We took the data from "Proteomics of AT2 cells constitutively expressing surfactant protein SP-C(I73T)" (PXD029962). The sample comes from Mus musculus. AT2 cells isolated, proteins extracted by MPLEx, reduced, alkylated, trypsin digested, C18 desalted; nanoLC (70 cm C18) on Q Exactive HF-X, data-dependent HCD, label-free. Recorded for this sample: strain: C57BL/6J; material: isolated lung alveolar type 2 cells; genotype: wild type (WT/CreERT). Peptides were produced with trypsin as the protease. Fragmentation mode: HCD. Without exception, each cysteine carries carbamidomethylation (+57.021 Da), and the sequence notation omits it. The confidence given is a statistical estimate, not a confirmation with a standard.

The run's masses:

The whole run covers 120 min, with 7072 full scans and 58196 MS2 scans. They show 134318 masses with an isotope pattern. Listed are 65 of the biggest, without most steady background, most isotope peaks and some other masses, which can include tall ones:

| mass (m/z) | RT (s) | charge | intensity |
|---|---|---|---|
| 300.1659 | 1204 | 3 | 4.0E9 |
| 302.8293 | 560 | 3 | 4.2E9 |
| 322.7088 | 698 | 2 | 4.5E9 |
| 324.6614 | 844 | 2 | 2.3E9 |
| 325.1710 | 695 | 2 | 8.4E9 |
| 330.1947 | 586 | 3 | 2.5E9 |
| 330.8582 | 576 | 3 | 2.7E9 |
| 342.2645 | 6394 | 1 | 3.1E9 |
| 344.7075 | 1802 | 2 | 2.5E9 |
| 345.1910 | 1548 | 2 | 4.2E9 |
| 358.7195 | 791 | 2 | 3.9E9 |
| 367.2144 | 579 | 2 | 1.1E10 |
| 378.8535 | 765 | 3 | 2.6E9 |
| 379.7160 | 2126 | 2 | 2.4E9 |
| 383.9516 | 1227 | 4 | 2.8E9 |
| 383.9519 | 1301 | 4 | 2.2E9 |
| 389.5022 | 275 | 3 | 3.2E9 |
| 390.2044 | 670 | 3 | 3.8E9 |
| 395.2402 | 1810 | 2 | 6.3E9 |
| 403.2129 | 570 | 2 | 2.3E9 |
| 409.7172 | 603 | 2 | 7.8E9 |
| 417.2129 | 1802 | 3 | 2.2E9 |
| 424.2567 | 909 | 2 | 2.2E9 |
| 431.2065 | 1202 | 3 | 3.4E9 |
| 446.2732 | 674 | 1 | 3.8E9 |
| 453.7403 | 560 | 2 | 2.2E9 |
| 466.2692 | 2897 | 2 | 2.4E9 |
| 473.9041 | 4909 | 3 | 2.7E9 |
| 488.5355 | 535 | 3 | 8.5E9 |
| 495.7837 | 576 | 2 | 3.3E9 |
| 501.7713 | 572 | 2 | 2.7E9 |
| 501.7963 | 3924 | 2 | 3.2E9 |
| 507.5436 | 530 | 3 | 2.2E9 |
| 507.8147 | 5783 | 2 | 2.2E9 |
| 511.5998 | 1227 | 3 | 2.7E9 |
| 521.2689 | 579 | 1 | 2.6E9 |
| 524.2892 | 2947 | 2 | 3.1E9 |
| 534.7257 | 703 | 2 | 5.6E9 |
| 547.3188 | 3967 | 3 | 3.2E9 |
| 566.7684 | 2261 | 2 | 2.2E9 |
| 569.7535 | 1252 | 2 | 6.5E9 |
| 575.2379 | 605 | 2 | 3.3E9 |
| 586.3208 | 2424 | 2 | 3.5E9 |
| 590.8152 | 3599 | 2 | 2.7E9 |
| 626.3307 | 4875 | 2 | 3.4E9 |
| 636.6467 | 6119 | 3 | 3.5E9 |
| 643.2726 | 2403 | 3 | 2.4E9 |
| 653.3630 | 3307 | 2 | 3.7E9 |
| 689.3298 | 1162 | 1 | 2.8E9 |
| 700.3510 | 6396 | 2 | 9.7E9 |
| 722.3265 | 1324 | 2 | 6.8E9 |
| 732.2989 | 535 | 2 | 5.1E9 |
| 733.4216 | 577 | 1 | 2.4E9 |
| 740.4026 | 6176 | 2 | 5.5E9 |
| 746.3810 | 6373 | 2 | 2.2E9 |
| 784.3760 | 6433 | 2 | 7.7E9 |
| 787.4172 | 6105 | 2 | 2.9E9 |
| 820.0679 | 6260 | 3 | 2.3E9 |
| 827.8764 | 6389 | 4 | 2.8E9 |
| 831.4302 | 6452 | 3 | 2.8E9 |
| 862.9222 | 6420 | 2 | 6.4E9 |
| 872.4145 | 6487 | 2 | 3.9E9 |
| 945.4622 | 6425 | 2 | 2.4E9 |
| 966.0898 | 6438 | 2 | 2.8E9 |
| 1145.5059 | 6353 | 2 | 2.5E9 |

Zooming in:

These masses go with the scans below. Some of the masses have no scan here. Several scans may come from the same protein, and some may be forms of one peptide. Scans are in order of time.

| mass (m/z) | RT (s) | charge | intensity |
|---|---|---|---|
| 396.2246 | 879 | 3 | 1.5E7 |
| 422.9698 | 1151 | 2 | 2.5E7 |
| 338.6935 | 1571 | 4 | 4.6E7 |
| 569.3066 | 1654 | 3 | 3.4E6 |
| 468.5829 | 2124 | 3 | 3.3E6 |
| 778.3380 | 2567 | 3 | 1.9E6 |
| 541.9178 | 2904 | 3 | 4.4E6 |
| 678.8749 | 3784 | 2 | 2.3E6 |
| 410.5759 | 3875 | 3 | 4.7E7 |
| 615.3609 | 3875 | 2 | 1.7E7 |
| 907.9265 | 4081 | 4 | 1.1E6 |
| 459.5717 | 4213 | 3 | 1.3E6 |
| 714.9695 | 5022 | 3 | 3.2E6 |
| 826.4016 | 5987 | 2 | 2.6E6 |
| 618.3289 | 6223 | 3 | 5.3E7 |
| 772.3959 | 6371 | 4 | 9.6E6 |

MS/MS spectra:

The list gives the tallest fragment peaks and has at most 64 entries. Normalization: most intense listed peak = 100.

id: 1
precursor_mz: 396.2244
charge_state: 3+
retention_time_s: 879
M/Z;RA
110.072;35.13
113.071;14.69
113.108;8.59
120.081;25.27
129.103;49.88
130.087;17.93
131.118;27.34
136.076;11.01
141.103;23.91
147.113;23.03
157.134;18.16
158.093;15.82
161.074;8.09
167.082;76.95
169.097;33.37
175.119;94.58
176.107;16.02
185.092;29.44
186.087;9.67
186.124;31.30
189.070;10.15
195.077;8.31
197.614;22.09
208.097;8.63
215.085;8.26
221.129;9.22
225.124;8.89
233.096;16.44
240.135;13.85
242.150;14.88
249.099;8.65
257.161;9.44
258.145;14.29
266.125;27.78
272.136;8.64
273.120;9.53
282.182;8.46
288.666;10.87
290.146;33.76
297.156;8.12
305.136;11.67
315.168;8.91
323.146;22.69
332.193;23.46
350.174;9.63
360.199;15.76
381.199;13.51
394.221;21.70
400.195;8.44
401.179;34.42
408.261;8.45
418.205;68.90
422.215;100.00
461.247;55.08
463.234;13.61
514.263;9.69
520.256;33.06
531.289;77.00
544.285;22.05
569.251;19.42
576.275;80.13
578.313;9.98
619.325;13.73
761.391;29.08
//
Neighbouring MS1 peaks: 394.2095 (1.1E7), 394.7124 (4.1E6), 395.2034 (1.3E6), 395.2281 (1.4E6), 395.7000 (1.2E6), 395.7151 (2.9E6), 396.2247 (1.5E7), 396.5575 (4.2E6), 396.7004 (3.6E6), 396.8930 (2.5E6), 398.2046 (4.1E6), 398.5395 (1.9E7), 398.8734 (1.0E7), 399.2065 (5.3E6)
Best candidate: QALLTELENR (fairly confident, 90%)
Source protein: Protein salvador homolog 1 (Sav1, Q8VEB2)
Identified fragments: 158.093 -> y(1)-NH3 | 175.119 -> y(1) | 272.136 -> y(2)-NH3 | 400.195 -> y(3)-H2O | 401.179 -> y(3)-NH3 | 408.261 -> b(4)-H2O | 418.205 -> y(3) | 514.263 -> y(4)-NH3 | 531.289 -> y(4)

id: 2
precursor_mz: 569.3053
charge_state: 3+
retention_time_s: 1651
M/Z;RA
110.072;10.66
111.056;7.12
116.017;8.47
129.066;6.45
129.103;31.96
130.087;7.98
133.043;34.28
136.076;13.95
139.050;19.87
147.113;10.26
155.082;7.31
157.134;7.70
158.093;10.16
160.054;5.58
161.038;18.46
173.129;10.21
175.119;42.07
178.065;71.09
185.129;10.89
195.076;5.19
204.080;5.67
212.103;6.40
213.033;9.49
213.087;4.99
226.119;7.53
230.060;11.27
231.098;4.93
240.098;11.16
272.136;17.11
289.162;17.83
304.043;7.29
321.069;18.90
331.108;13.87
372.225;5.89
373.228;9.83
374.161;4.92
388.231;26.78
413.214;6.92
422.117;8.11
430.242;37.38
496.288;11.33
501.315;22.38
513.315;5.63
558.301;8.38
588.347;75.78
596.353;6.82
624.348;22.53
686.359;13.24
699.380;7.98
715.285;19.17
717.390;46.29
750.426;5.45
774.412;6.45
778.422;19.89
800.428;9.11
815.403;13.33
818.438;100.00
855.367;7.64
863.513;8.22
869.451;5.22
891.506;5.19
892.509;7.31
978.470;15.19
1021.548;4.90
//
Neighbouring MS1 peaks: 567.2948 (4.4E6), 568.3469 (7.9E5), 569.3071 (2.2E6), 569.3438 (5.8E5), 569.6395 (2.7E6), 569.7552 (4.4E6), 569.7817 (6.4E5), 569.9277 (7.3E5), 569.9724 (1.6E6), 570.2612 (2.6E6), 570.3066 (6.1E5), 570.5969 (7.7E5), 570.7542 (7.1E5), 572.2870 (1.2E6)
Best candidate: RPLEQPGLEQQPSAR (confident, 99%)
Source protein: Vinexin (Sorbs3, Q9R1Z8)
Identified fragments: 158.093 -> y(1)-NH3 | 175.119 -> y(1) | 413.214 -> y(4)-NH3 | 430.242 -> y(4) | 496.288 -> b(4) | 558.301 -> y(5) | 596.353 -> a(5) | 624.348 -> b(5) | 686.359 -> y(6) | 750.426 -> a(7) | 778.422 -> b(7) | 815.403 -> y(7) | 863.513 -> a(8) | 891.506 -> b(8)
Further peaks fit a co-eluting peptide: CCTESLVNR, charge 2, m/z 569.76; its peaks: 289.162 -> y(2) | 321.069 -> b(2) | 388.231 -> y(3) | 422.117 -> b(3) | 501.315 -> y(4) | 588.347 -> y(5) | 717.390 -> y(6) | 818.438 -> y(7) | 978.470 -> y(8)

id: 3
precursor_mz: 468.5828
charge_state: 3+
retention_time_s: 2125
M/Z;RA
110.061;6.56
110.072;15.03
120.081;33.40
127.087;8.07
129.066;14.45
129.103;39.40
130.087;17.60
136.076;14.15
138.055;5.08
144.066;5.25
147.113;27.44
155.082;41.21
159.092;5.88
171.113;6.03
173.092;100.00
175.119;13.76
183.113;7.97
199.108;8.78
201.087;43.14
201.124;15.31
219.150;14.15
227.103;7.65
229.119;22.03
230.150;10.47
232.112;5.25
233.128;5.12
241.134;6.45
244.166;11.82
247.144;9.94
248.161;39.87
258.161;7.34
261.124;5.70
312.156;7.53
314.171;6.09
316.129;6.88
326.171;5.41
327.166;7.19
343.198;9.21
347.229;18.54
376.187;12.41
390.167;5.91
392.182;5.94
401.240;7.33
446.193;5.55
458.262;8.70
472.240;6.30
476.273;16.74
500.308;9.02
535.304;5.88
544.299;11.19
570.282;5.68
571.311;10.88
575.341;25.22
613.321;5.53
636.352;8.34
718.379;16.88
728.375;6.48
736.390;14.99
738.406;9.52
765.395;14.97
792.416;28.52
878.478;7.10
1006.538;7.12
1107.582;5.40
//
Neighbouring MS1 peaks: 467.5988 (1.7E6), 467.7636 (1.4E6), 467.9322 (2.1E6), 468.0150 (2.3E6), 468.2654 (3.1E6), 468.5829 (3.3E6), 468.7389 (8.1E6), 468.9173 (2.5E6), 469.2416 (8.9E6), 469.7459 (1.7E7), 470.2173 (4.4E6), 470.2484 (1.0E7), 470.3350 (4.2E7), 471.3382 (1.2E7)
Best candidate: GAAPTGAIETTMKR (fairly confident, 90%)
Source protein: T-cell-specific guanine nucleotide triphosphate-binding protein 1 (Tgtp1, Q62293)
Identified fragments: 129.066 -> b(2) | 175.119 -> y(1) | 535.304 -> y(4) | 636.352 -> y(5) | 765.395 -> y(6) | 878.478 -> y(7) | 1006.538 -> y(9) | 1107.582 -> y(10)

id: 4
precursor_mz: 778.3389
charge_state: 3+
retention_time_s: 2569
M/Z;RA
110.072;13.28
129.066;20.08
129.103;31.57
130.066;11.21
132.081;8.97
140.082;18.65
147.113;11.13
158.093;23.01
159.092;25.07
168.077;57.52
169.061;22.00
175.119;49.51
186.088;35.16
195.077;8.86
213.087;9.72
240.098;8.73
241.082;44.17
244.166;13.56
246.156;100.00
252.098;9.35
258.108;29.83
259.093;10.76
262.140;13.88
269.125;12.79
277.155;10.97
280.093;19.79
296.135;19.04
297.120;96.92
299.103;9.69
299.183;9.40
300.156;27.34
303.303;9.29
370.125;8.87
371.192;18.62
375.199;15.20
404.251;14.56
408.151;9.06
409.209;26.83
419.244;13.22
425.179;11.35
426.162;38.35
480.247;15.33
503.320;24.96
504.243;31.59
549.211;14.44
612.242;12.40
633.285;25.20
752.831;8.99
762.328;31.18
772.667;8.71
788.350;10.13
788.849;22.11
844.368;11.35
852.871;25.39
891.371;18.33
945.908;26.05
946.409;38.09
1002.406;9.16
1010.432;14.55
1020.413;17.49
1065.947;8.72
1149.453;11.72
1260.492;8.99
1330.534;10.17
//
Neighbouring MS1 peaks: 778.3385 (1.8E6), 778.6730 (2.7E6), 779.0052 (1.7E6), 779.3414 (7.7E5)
Best candidate: QGQEWEAARQEEEEEEEAR (confident, 99%)
Source protein: Trichoplein keratin filament-binding protein (Tchp, Q3TVW5)
Identified fragments: 158.093 -> a(2) | 159.092 -> imm W | 168.077 -> b(2)-H2O | 169.061 -> b(2)-NH3 | 175.119 -> y(1) | 186.088 -> b(2) | 240.098 -> QE-H2O internal | 241.082 -> EE-H2O internal | 246.156 -> y(2) | 258.108 -> QE internal | 259.093 -> EE internal | 296.135 -> b(3)-H2O | 297.120 -> b(3)-NH3 | 299.183 -> AAR internal | 375.199 -> y(3) | 425.179 -> b(4)-H2O | 426.162 -> b(4)-NH3 | 504.243 -> y(4) | 612.242 -> b(5)-NH3 | 633.285 -> y(5) | 752.831 -> y(12)²⁺ | 762.328 -> y(6) | 772.667 -> precursor-NH3³⁺ | 788.350 -> y(13)²⁺ | 852.871 -> y(14)²⁺ | 891.371 -> y(7) | 945.908 -> y(15)²⁺ | 946.409 -> y(15)²⁺ iso1 | 1002.406 -> y(8)-H2O | 1010.432 -> y(16)²⁺ | 1020.413 -> y(8) | 1065.947 -> y(17)-NH3²⁺ | 1149.453 -> y(9) | 1260.492 -> y(10)-NH3

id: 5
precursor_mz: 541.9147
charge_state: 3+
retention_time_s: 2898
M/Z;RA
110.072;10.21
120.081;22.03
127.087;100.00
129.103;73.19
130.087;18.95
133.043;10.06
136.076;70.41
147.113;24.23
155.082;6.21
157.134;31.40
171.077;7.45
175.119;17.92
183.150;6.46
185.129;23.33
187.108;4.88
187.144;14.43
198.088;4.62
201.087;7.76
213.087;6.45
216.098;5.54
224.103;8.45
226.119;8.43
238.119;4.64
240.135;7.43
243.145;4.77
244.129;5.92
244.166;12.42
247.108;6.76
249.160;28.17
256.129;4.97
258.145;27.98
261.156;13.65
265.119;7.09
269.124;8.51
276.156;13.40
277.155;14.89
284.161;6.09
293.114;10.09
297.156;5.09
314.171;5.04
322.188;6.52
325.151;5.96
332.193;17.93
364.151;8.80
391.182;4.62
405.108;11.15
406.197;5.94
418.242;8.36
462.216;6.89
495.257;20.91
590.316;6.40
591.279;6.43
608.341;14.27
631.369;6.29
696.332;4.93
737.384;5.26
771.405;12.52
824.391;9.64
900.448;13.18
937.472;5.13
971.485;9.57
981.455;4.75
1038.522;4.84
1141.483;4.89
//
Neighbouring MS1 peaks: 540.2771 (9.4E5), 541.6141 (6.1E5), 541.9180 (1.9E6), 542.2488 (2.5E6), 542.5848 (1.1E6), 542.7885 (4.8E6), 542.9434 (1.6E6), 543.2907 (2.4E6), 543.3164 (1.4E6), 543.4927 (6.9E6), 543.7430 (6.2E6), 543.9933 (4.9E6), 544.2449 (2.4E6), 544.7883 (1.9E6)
Best candidate: unassigned
A peptide near this m/z would explain some peaks: LAEYLYANK, charge 2, m/z 542.79; its peaks: 147.113 -> y(1) | 185.129 -> b(2) | 261.156 -> y(2) | 314.171 -> b(3) | 332.193 -> y(3) | 495.257 -> y(4) | 590.316 -> b(5) | 608.341 -> y(5) | 771.405 -> y(6) | 900.448 -> y(7) | 971.485 -> y(8)

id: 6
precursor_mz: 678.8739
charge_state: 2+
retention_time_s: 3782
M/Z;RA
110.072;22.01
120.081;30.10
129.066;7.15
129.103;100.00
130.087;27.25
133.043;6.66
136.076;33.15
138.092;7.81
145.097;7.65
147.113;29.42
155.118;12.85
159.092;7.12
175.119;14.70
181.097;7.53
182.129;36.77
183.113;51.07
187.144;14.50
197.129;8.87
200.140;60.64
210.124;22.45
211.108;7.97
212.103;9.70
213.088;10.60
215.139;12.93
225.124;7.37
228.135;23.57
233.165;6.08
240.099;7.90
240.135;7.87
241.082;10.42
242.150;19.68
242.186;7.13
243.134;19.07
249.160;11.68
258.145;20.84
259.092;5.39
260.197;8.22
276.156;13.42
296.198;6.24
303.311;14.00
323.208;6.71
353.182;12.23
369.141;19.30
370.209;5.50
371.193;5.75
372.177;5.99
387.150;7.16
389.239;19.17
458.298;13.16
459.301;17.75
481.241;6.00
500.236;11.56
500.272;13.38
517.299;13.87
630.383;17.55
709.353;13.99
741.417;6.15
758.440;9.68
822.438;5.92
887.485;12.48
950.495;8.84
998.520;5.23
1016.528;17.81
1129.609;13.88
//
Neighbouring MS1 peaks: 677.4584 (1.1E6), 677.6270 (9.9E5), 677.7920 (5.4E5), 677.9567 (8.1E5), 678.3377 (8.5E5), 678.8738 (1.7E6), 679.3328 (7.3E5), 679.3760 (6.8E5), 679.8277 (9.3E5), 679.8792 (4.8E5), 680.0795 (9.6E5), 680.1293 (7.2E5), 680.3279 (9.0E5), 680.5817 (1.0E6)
Best candidate: QVIEEQLQLEK (confident, 99%)
Source protein: Trichoplein keratin filament-binding protein (Tchp, Q3TVW5)
Identified fragments: 129.103 -> y(1)-H2O | 130.087 -> y(1)-NH3 | 147.113 -> y(1) | 200.140 -> a(2) | 210.124 -> b(2)-H2O | 211.108 -> b(2)-NH3 | 228.135 -> b(2) | 258.145 -> y(2)-H2O | 276.156 -> y(2) | 323.208 -> b(3)-H2O | 353.182 -> EQL-H2O internal | 369.141 -> EEQ-H2O internal | 370.209 -> QLQ internal | 371.193 -> EQL internal | 372.177 -> IEE internal | 387.150 -> EEQ internal | 389.239 -> y(3) | 500.236 -> IEEQ internal | 500.272 -> y(4)-NH3 | 517.299 -> y(4) | 630.383 -> y(5) | 709.353 -> b(6)-H2O | 741.417 -> y(6)-NH3 | 758.440 -> y(6) | 822.438 -> b(7)-H2O | 887.485 -> y(7) | 950.495 -> b(8)-H2O | 998.520 -> y(8)-H2O | 1016.528 -> y(8) | 1129.609 -> y(9)

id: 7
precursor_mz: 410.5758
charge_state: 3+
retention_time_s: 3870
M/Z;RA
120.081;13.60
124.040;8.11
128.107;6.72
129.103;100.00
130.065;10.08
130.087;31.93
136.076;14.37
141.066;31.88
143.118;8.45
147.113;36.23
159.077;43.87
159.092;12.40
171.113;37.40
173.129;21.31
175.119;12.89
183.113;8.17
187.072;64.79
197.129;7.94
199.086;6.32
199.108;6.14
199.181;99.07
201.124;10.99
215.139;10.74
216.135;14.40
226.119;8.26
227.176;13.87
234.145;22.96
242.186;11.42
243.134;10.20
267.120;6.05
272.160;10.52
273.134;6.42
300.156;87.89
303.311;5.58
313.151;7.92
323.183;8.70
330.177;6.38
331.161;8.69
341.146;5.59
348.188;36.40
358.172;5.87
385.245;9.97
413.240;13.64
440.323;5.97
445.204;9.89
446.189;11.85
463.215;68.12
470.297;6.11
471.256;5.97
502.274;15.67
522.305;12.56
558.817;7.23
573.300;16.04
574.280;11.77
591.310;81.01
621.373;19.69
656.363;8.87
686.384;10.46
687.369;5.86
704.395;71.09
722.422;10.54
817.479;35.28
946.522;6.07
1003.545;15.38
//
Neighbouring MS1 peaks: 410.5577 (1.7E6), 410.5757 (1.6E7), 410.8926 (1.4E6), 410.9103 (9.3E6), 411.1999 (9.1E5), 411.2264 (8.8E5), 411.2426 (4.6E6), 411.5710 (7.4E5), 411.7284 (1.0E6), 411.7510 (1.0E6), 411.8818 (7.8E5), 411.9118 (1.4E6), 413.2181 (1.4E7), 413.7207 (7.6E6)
Best candidate: LLGELLKDNSK (confident, 99%)
Source protein: Transaldolase (Taldo1, Q93092)
Identified fragments: 129.103 -> y(1)-H2O | 130.087 -> y(1)-NH3 | 143.118 -> LG-CO internal | 147.113 -> y(1) | 159.077 -> GE-CO internal | 171.113 -> LG internal | 187.072 -> GE internal | 199.181 -> a(2) | 215.139 -> EL-CO internal | 216.135 -> y(2)-H2O | 227.176 -> b(2) | 234.145 -> y(2) | 242.186 -> LK internal | 243.134 -> EL internal | 300.156 -> LGE internal | 330.177 -> y(3)-H2O | 331.161 -> y(3)-NH3 | 348.188 -> y(3) | 358.172 -> KDN internal | 385.245 -> a(4) | 413.240 -> b(4) | 445.204 -> y(4)-H2O | 446.189 -> y(4)-NH3 | 463.215 -> y(4) | 470.297 -> LLKD internal | 471.256 -> LKDN internal | 502.274 -> y(9)²⁺ | 558.817 -> y(10)²⁺ | 573.300 -> y(5)-H2O | 574.280 -> y(5)-NH3 | 591.310 -> y(5) | 686.384 -> y(6)-H2O | 687.369 -> y(6)-NH3 | 704.395 -> y(6) | 817.479 -> y(7) | 946.522 -> y(8) | 1003.545 -> y(9)

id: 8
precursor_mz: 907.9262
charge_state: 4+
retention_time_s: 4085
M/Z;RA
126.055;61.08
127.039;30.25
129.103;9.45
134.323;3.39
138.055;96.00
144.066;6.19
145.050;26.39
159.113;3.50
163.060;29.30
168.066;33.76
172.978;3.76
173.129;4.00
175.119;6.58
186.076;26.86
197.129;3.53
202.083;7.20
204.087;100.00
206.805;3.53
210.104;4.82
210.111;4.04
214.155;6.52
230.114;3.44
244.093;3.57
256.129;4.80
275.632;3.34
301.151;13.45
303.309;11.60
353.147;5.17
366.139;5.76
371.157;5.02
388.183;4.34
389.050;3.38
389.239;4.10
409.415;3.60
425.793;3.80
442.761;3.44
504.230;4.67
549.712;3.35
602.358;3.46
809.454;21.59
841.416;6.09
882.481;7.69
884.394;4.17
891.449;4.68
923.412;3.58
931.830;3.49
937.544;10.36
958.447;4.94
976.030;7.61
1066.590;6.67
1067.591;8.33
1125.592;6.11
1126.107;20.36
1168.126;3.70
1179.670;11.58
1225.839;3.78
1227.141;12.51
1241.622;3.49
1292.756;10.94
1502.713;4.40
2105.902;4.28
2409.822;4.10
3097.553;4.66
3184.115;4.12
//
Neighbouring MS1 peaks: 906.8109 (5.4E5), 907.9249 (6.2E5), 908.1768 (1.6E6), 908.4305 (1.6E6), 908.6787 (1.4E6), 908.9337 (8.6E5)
Best candidate: not identified

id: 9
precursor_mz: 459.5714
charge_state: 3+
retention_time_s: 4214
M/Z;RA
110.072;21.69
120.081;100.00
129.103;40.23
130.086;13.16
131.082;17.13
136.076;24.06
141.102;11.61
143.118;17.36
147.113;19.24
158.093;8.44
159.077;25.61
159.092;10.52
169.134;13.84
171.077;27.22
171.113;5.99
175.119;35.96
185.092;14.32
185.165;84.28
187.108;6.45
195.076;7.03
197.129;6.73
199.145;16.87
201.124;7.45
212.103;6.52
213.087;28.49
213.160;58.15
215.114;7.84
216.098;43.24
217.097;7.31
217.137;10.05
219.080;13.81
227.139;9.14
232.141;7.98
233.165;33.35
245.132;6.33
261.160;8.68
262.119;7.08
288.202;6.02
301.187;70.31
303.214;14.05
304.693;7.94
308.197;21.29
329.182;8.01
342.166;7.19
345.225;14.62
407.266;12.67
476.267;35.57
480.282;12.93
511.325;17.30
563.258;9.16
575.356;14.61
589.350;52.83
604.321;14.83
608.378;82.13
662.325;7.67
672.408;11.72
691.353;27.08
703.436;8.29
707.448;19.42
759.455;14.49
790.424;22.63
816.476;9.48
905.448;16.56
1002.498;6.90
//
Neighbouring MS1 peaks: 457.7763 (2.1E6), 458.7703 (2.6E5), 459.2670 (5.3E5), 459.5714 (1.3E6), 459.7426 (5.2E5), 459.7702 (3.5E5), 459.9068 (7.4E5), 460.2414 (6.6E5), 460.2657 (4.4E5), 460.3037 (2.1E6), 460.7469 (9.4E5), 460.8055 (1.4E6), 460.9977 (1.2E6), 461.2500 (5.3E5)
Best candidate: LFNPDVSWDRK (confident, 99%)
Source protein: Cytochrome c oxidase subunit NDUFA4 (Ndufa4, Q62425)
Identified fragments: 120.081 -> imm F | 129.103 -> y(1)-H2O | 130.086 -> y(1)-NH3 | 147.113 -> y(1) | 159.092 -> imm W | 233.165 -> a(2) | 261.160 -> b(2) | 303.214 -> y(2) | 604.321 -> y(4) | 691.353 -> y(5) | 790.424 -> y(6) | 905.448 -> y(7) | 1002.498 -> y(8)

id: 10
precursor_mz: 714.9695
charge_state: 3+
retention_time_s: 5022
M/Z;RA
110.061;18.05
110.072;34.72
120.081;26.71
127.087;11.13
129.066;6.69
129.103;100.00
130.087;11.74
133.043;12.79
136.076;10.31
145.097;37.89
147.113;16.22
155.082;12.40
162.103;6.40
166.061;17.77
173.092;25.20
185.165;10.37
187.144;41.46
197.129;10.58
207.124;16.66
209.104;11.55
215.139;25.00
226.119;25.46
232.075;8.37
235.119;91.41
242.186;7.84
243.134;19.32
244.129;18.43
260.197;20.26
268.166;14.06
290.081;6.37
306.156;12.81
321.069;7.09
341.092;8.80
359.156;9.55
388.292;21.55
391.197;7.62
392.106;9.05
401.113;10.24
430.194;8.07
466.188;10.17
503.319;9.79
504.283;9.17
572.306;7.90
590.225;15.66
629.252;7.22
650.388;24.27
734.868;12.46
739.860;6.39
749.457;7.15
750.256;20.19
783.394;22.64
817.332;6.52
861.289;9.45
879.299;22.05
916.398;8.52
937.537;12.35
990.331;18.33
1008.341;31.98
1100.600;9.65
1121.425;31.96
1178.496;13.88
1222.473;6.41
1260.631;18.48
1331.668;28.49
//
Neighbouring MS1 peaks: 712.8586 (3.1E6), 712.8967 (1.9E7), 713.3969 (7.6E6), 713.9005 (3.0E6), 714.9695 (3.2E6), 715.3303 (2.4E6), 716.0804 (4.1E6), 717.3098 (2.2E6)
Best candidate: unidentified

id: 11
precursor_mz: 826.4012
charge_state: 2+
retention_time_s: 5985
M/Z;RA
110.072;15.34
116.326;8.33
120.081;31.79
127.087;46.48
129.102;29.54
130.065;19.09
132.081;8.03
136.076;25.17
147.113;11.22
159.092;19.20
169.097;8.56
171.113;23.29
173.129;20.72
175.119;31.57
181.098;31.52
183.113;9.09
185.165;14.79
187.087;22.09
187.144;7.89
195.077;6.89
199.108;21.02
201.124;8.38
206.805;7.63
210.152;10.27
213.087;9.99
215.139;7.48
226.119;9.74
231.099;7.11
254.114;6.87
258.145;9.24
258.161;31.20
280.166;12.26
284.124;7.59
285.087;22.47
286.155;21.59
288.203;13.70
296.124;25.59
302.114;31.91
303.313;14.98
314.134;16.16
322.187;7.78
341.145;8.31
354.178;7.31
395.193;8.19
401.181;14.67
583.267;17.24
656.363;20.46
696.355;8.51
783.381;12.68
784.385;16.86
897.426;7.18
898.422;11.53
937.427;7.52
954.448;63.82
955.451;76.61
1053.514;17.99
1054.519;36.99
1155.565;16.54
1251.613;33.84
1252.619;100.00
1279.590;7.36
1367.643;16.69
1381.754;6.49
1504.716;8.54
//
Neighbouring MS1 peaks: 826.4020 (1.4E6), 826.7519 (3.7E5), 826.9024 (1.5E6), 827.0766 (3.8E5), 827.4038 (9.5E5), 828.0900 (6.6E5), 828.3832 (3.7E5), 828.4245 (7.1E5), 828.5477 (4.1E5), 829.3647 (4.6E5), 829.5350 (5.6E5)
Best candidate: VWDPTVGNSLCTFR (confident, 99%)
Source protein: Peroxisomal targeting signal 2 receptor (Pex7, P97865)
Identified fragments: 120.081 -> imm F | 159.092 -> imm W | 175.119 -> y(1) | 258.145 -> TVG internal | 258.161 -> a(2) | 286.155 -> b(2) | 296.124 -> DPT-H2O internal | 314.134 -> DPT internal | 322.187 -> y(2) | 401.181 -> b(3) | 583.267 -> y(4) | 696.355 -> y(5) | 783.381 -> y(6) | 897.426 -> y(7) | 937.427 -> y(8)-NH3 | 954.448 -> y(8) | 955.451 -> y(8) iso1 | 1053.514 -> y(9) | 1251.613 -> y(11)

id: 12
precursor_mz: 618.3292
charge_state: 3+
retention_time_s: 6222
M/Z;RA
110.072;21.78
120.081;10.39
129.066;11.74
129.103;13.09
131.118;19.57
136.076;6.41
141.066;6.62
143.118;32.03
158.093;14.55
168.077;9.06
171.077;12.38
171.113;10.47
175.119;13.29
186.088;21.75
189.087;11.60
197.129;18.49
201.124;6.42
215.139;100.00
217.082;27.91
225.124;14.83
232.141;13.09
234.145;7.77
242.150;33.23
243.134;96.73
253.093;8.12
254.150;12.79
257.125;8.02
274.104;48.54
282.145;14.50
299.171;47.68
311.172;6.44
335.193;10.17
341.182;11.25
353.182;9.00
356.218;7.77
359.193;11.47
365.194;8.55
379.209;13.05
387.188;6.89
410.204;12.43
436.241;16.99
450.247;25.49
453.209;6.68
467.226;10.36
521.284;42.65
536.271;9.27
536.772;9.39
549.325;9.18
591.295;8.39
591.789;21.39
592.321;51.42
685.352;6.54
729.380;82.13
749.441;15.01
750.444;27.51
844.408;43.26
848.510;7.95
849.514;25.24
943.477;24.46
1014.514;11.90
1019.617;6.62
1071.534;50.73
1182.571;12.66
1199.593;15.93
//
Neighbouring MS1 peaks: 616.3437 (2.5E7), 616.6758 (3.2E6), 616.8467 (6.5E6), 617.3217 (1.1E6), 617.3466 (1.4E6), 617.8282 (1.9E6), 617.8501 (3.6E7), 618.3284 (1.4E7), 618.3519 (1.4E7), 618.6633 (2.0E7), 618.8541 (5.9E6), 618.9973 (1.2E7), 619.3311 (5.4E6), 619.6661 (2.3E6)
Best candidate: LELQGIQGAVDHAAAFGR (confident, 99%)
Source protein: Glyoxalase domain-containing protein 4 (Glod4, Q9CPV4)
Identified fragments: 110.072 -> imm H | 120.081 -> imm F | 129.066 -> GA internal | 143.118 -> GI-CO internal | 158.093 -> y(1)-NH3 | 171.113 -> GI internal | 175.119 -> y(1) | 186.088 -> QG internal | 215.139 -> a(2) | 225.124 -> b(2)-H2O | 232.141 -> y(2) | 242.150 -> LQ internal | 243.134 -> b(2) | 253.093 -> DH internal | 257.125 -> QGA internal | 299.171 -> LQG internal | 356.218 -> b(3) | 365.194 -> y(7)²⁺ | 379.209 -> y(3) | 450.247 -> y(4) | 521.284 -> y(5) | 536.271 -> y(11)²⁺ | 536.772 -> y(11)²⁺ iso1 | 591.295 -> y(12)-H2O²⁺ | 591.789 -> y(12)-NH3²⁺ | 592.321 -> y(6) | 685.352 -> y(14)²⁺ | 729.380 -> y(7) | 844.408 -> y(8) | 943.477 -> y(9) | 1014.514 -> y(10) | 1071.534 -> y(11) | 1182.571 -> y(12)-NH3 | 1199.593 -> y(12)

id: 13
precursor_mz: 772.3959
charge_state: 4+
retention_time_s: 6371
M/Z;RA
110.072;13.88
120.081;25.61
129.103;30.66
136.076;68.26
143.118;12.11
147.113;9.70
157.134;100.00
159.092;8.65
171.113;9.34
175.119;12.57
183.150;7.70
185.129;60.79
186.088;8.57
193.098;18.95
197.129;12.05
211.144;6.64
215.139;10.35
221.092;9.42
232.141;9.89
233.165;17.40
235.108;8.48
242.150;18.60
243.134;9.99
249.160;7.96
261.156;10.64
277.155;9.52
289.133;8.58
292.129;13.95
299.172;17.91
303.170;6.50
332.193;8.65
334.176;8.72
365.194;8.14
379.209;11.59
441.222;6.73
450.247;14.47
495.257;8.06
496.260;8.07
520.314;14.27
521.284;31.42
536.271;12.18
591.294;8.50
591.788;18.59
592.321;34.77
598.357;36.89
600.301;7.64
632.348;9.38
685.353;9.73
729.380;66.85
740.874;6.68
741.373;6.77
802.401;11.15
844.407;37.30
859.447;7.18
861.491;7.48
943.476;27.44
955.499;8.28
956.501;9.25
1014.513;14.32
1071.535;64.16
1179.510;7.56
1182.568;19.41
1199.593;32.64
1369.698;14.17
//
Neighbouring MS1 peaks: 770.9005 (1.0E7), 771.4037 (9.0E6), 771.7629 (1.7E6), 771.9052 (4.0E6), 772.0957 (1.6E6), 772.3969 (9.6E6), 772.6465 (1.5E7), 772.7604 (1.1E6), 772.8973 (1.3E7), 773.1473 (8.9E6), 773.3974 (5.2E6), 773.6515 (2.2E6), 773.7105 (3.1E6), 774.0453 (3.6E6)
Compared with scan 12, this peptide measures about 1233.59 Da heavier. Recurring here: that scan's y(7)²⁺, y(8), y(9), y(10), y(11), y(11)²⁺, y(12) and y(14)²⁺.
Best candidate: ALLGYADNQCKLELQGIQGAVDHAAAFGR (confident, 99%)
Source protein: Glyoxalase domain-containing protein 4 (Glod4, Q9CPV4)
Identified fragments: 110.072 -> imm H | 120.081 -> imm F | 136.076 -> imm Y | 143.118 -> LG-CO internal | 157.134 -> a(2) | 171.113 -> LG internal | 175.119 -> y(1) | 185.129 -> b(2) | 186.088 -> QG internal | 193.098 -> GY-CO internal | 215.139 -> LE-CO internal | 221.092 -> GY internal | 232.141 -> y(2) | 235.108 -> YA internal | 242.150 -> LQ internal | 243.134 -> LE internal | 289.133 -> CK internal | 292.129 -> GYA internal | 299.172 -> LQG internal | 334.176 -> LGY internal | 365.194 -> y(7)²⁺ | 379.209 -> y(3) | 450.247 -> y(4) | 521.284 -> y(5) | 536.271 -> y(11)²⁺ | 591.294 -> y(12)-H2O²⁺ | 591.788 -> y(12)-NH3²⁺ | 592.321 -> y(6) | 600.301 -> y(12)²⁺ | 685.353 -> y(14)²⁺ | 729.380 -> y(7) | 740.874 -> y(15)-NH3²⁺ | 741.373 -> y(15)-NH3²⁺ iso1 | 844.407 -> y(8) | 943.476 -> y(9) | 1014.513 -> y(10) | 1071.535 -> y(11) | 1182.568 -> y(12)-NH3 | 1199.593 -> y(12) | 1369.698 -> y(14)

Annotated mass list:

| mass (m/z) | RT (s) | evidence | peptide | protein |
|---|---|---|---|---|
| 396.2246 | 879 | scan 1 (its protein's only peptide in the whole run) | QALLTELENR | Sav1 (rests on one peptide) |
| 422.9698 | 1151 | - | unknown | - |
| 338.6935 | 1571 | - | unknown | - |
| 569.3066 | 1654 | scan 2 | RPLEQPGLEQQPSAR | Sorbs3 |
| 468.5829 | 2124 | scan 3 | GAAPTGAIETTMKR | Tgtp1 |
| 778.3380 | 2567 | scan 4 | QGQEWEAARQEEEEEEEAR | Tchp |
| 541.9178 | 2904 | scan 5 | unknown | - |
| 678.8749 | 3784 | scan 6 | QVIEEQLQLEK | Tchp |
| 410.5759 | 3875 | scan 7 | LLGELLKDNSK | Taldo1 |
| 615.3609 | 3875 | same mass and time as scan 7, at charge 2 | LLGELLKDNSK | Taldo1 |
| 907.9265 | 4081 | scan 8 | unknown | - |
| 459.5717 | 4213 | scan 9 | LFNPDVSWDRK | Ndufa4 |
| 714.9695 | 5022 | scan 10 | unknown | - |
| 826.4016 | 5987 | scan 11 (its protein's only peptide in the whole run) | VWDPTVGNSLCTFR | Pex7 (rests on one peptide) |
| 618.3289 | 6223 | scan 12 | LELQGIQGAVDHAAAFGR | Glod4 |
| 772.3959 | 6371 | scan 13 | ALLGYADNQCKLELQGIQGAVDHAAAFGR | Glod4 |

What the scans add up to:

- Scans 4 and 6: 2 peptides of Trichoplein keratin filament-binding protein (Tchp, Q3TVW5). These scans cover residues 329-339 and 444-462 of its 497 residues.
- Scans 12 and 13: 2 peptides of Glyoxalase domain-containing protein 4 (Glod4, Q9CPV4). These scans cover residues 173-201 of its 298 residues.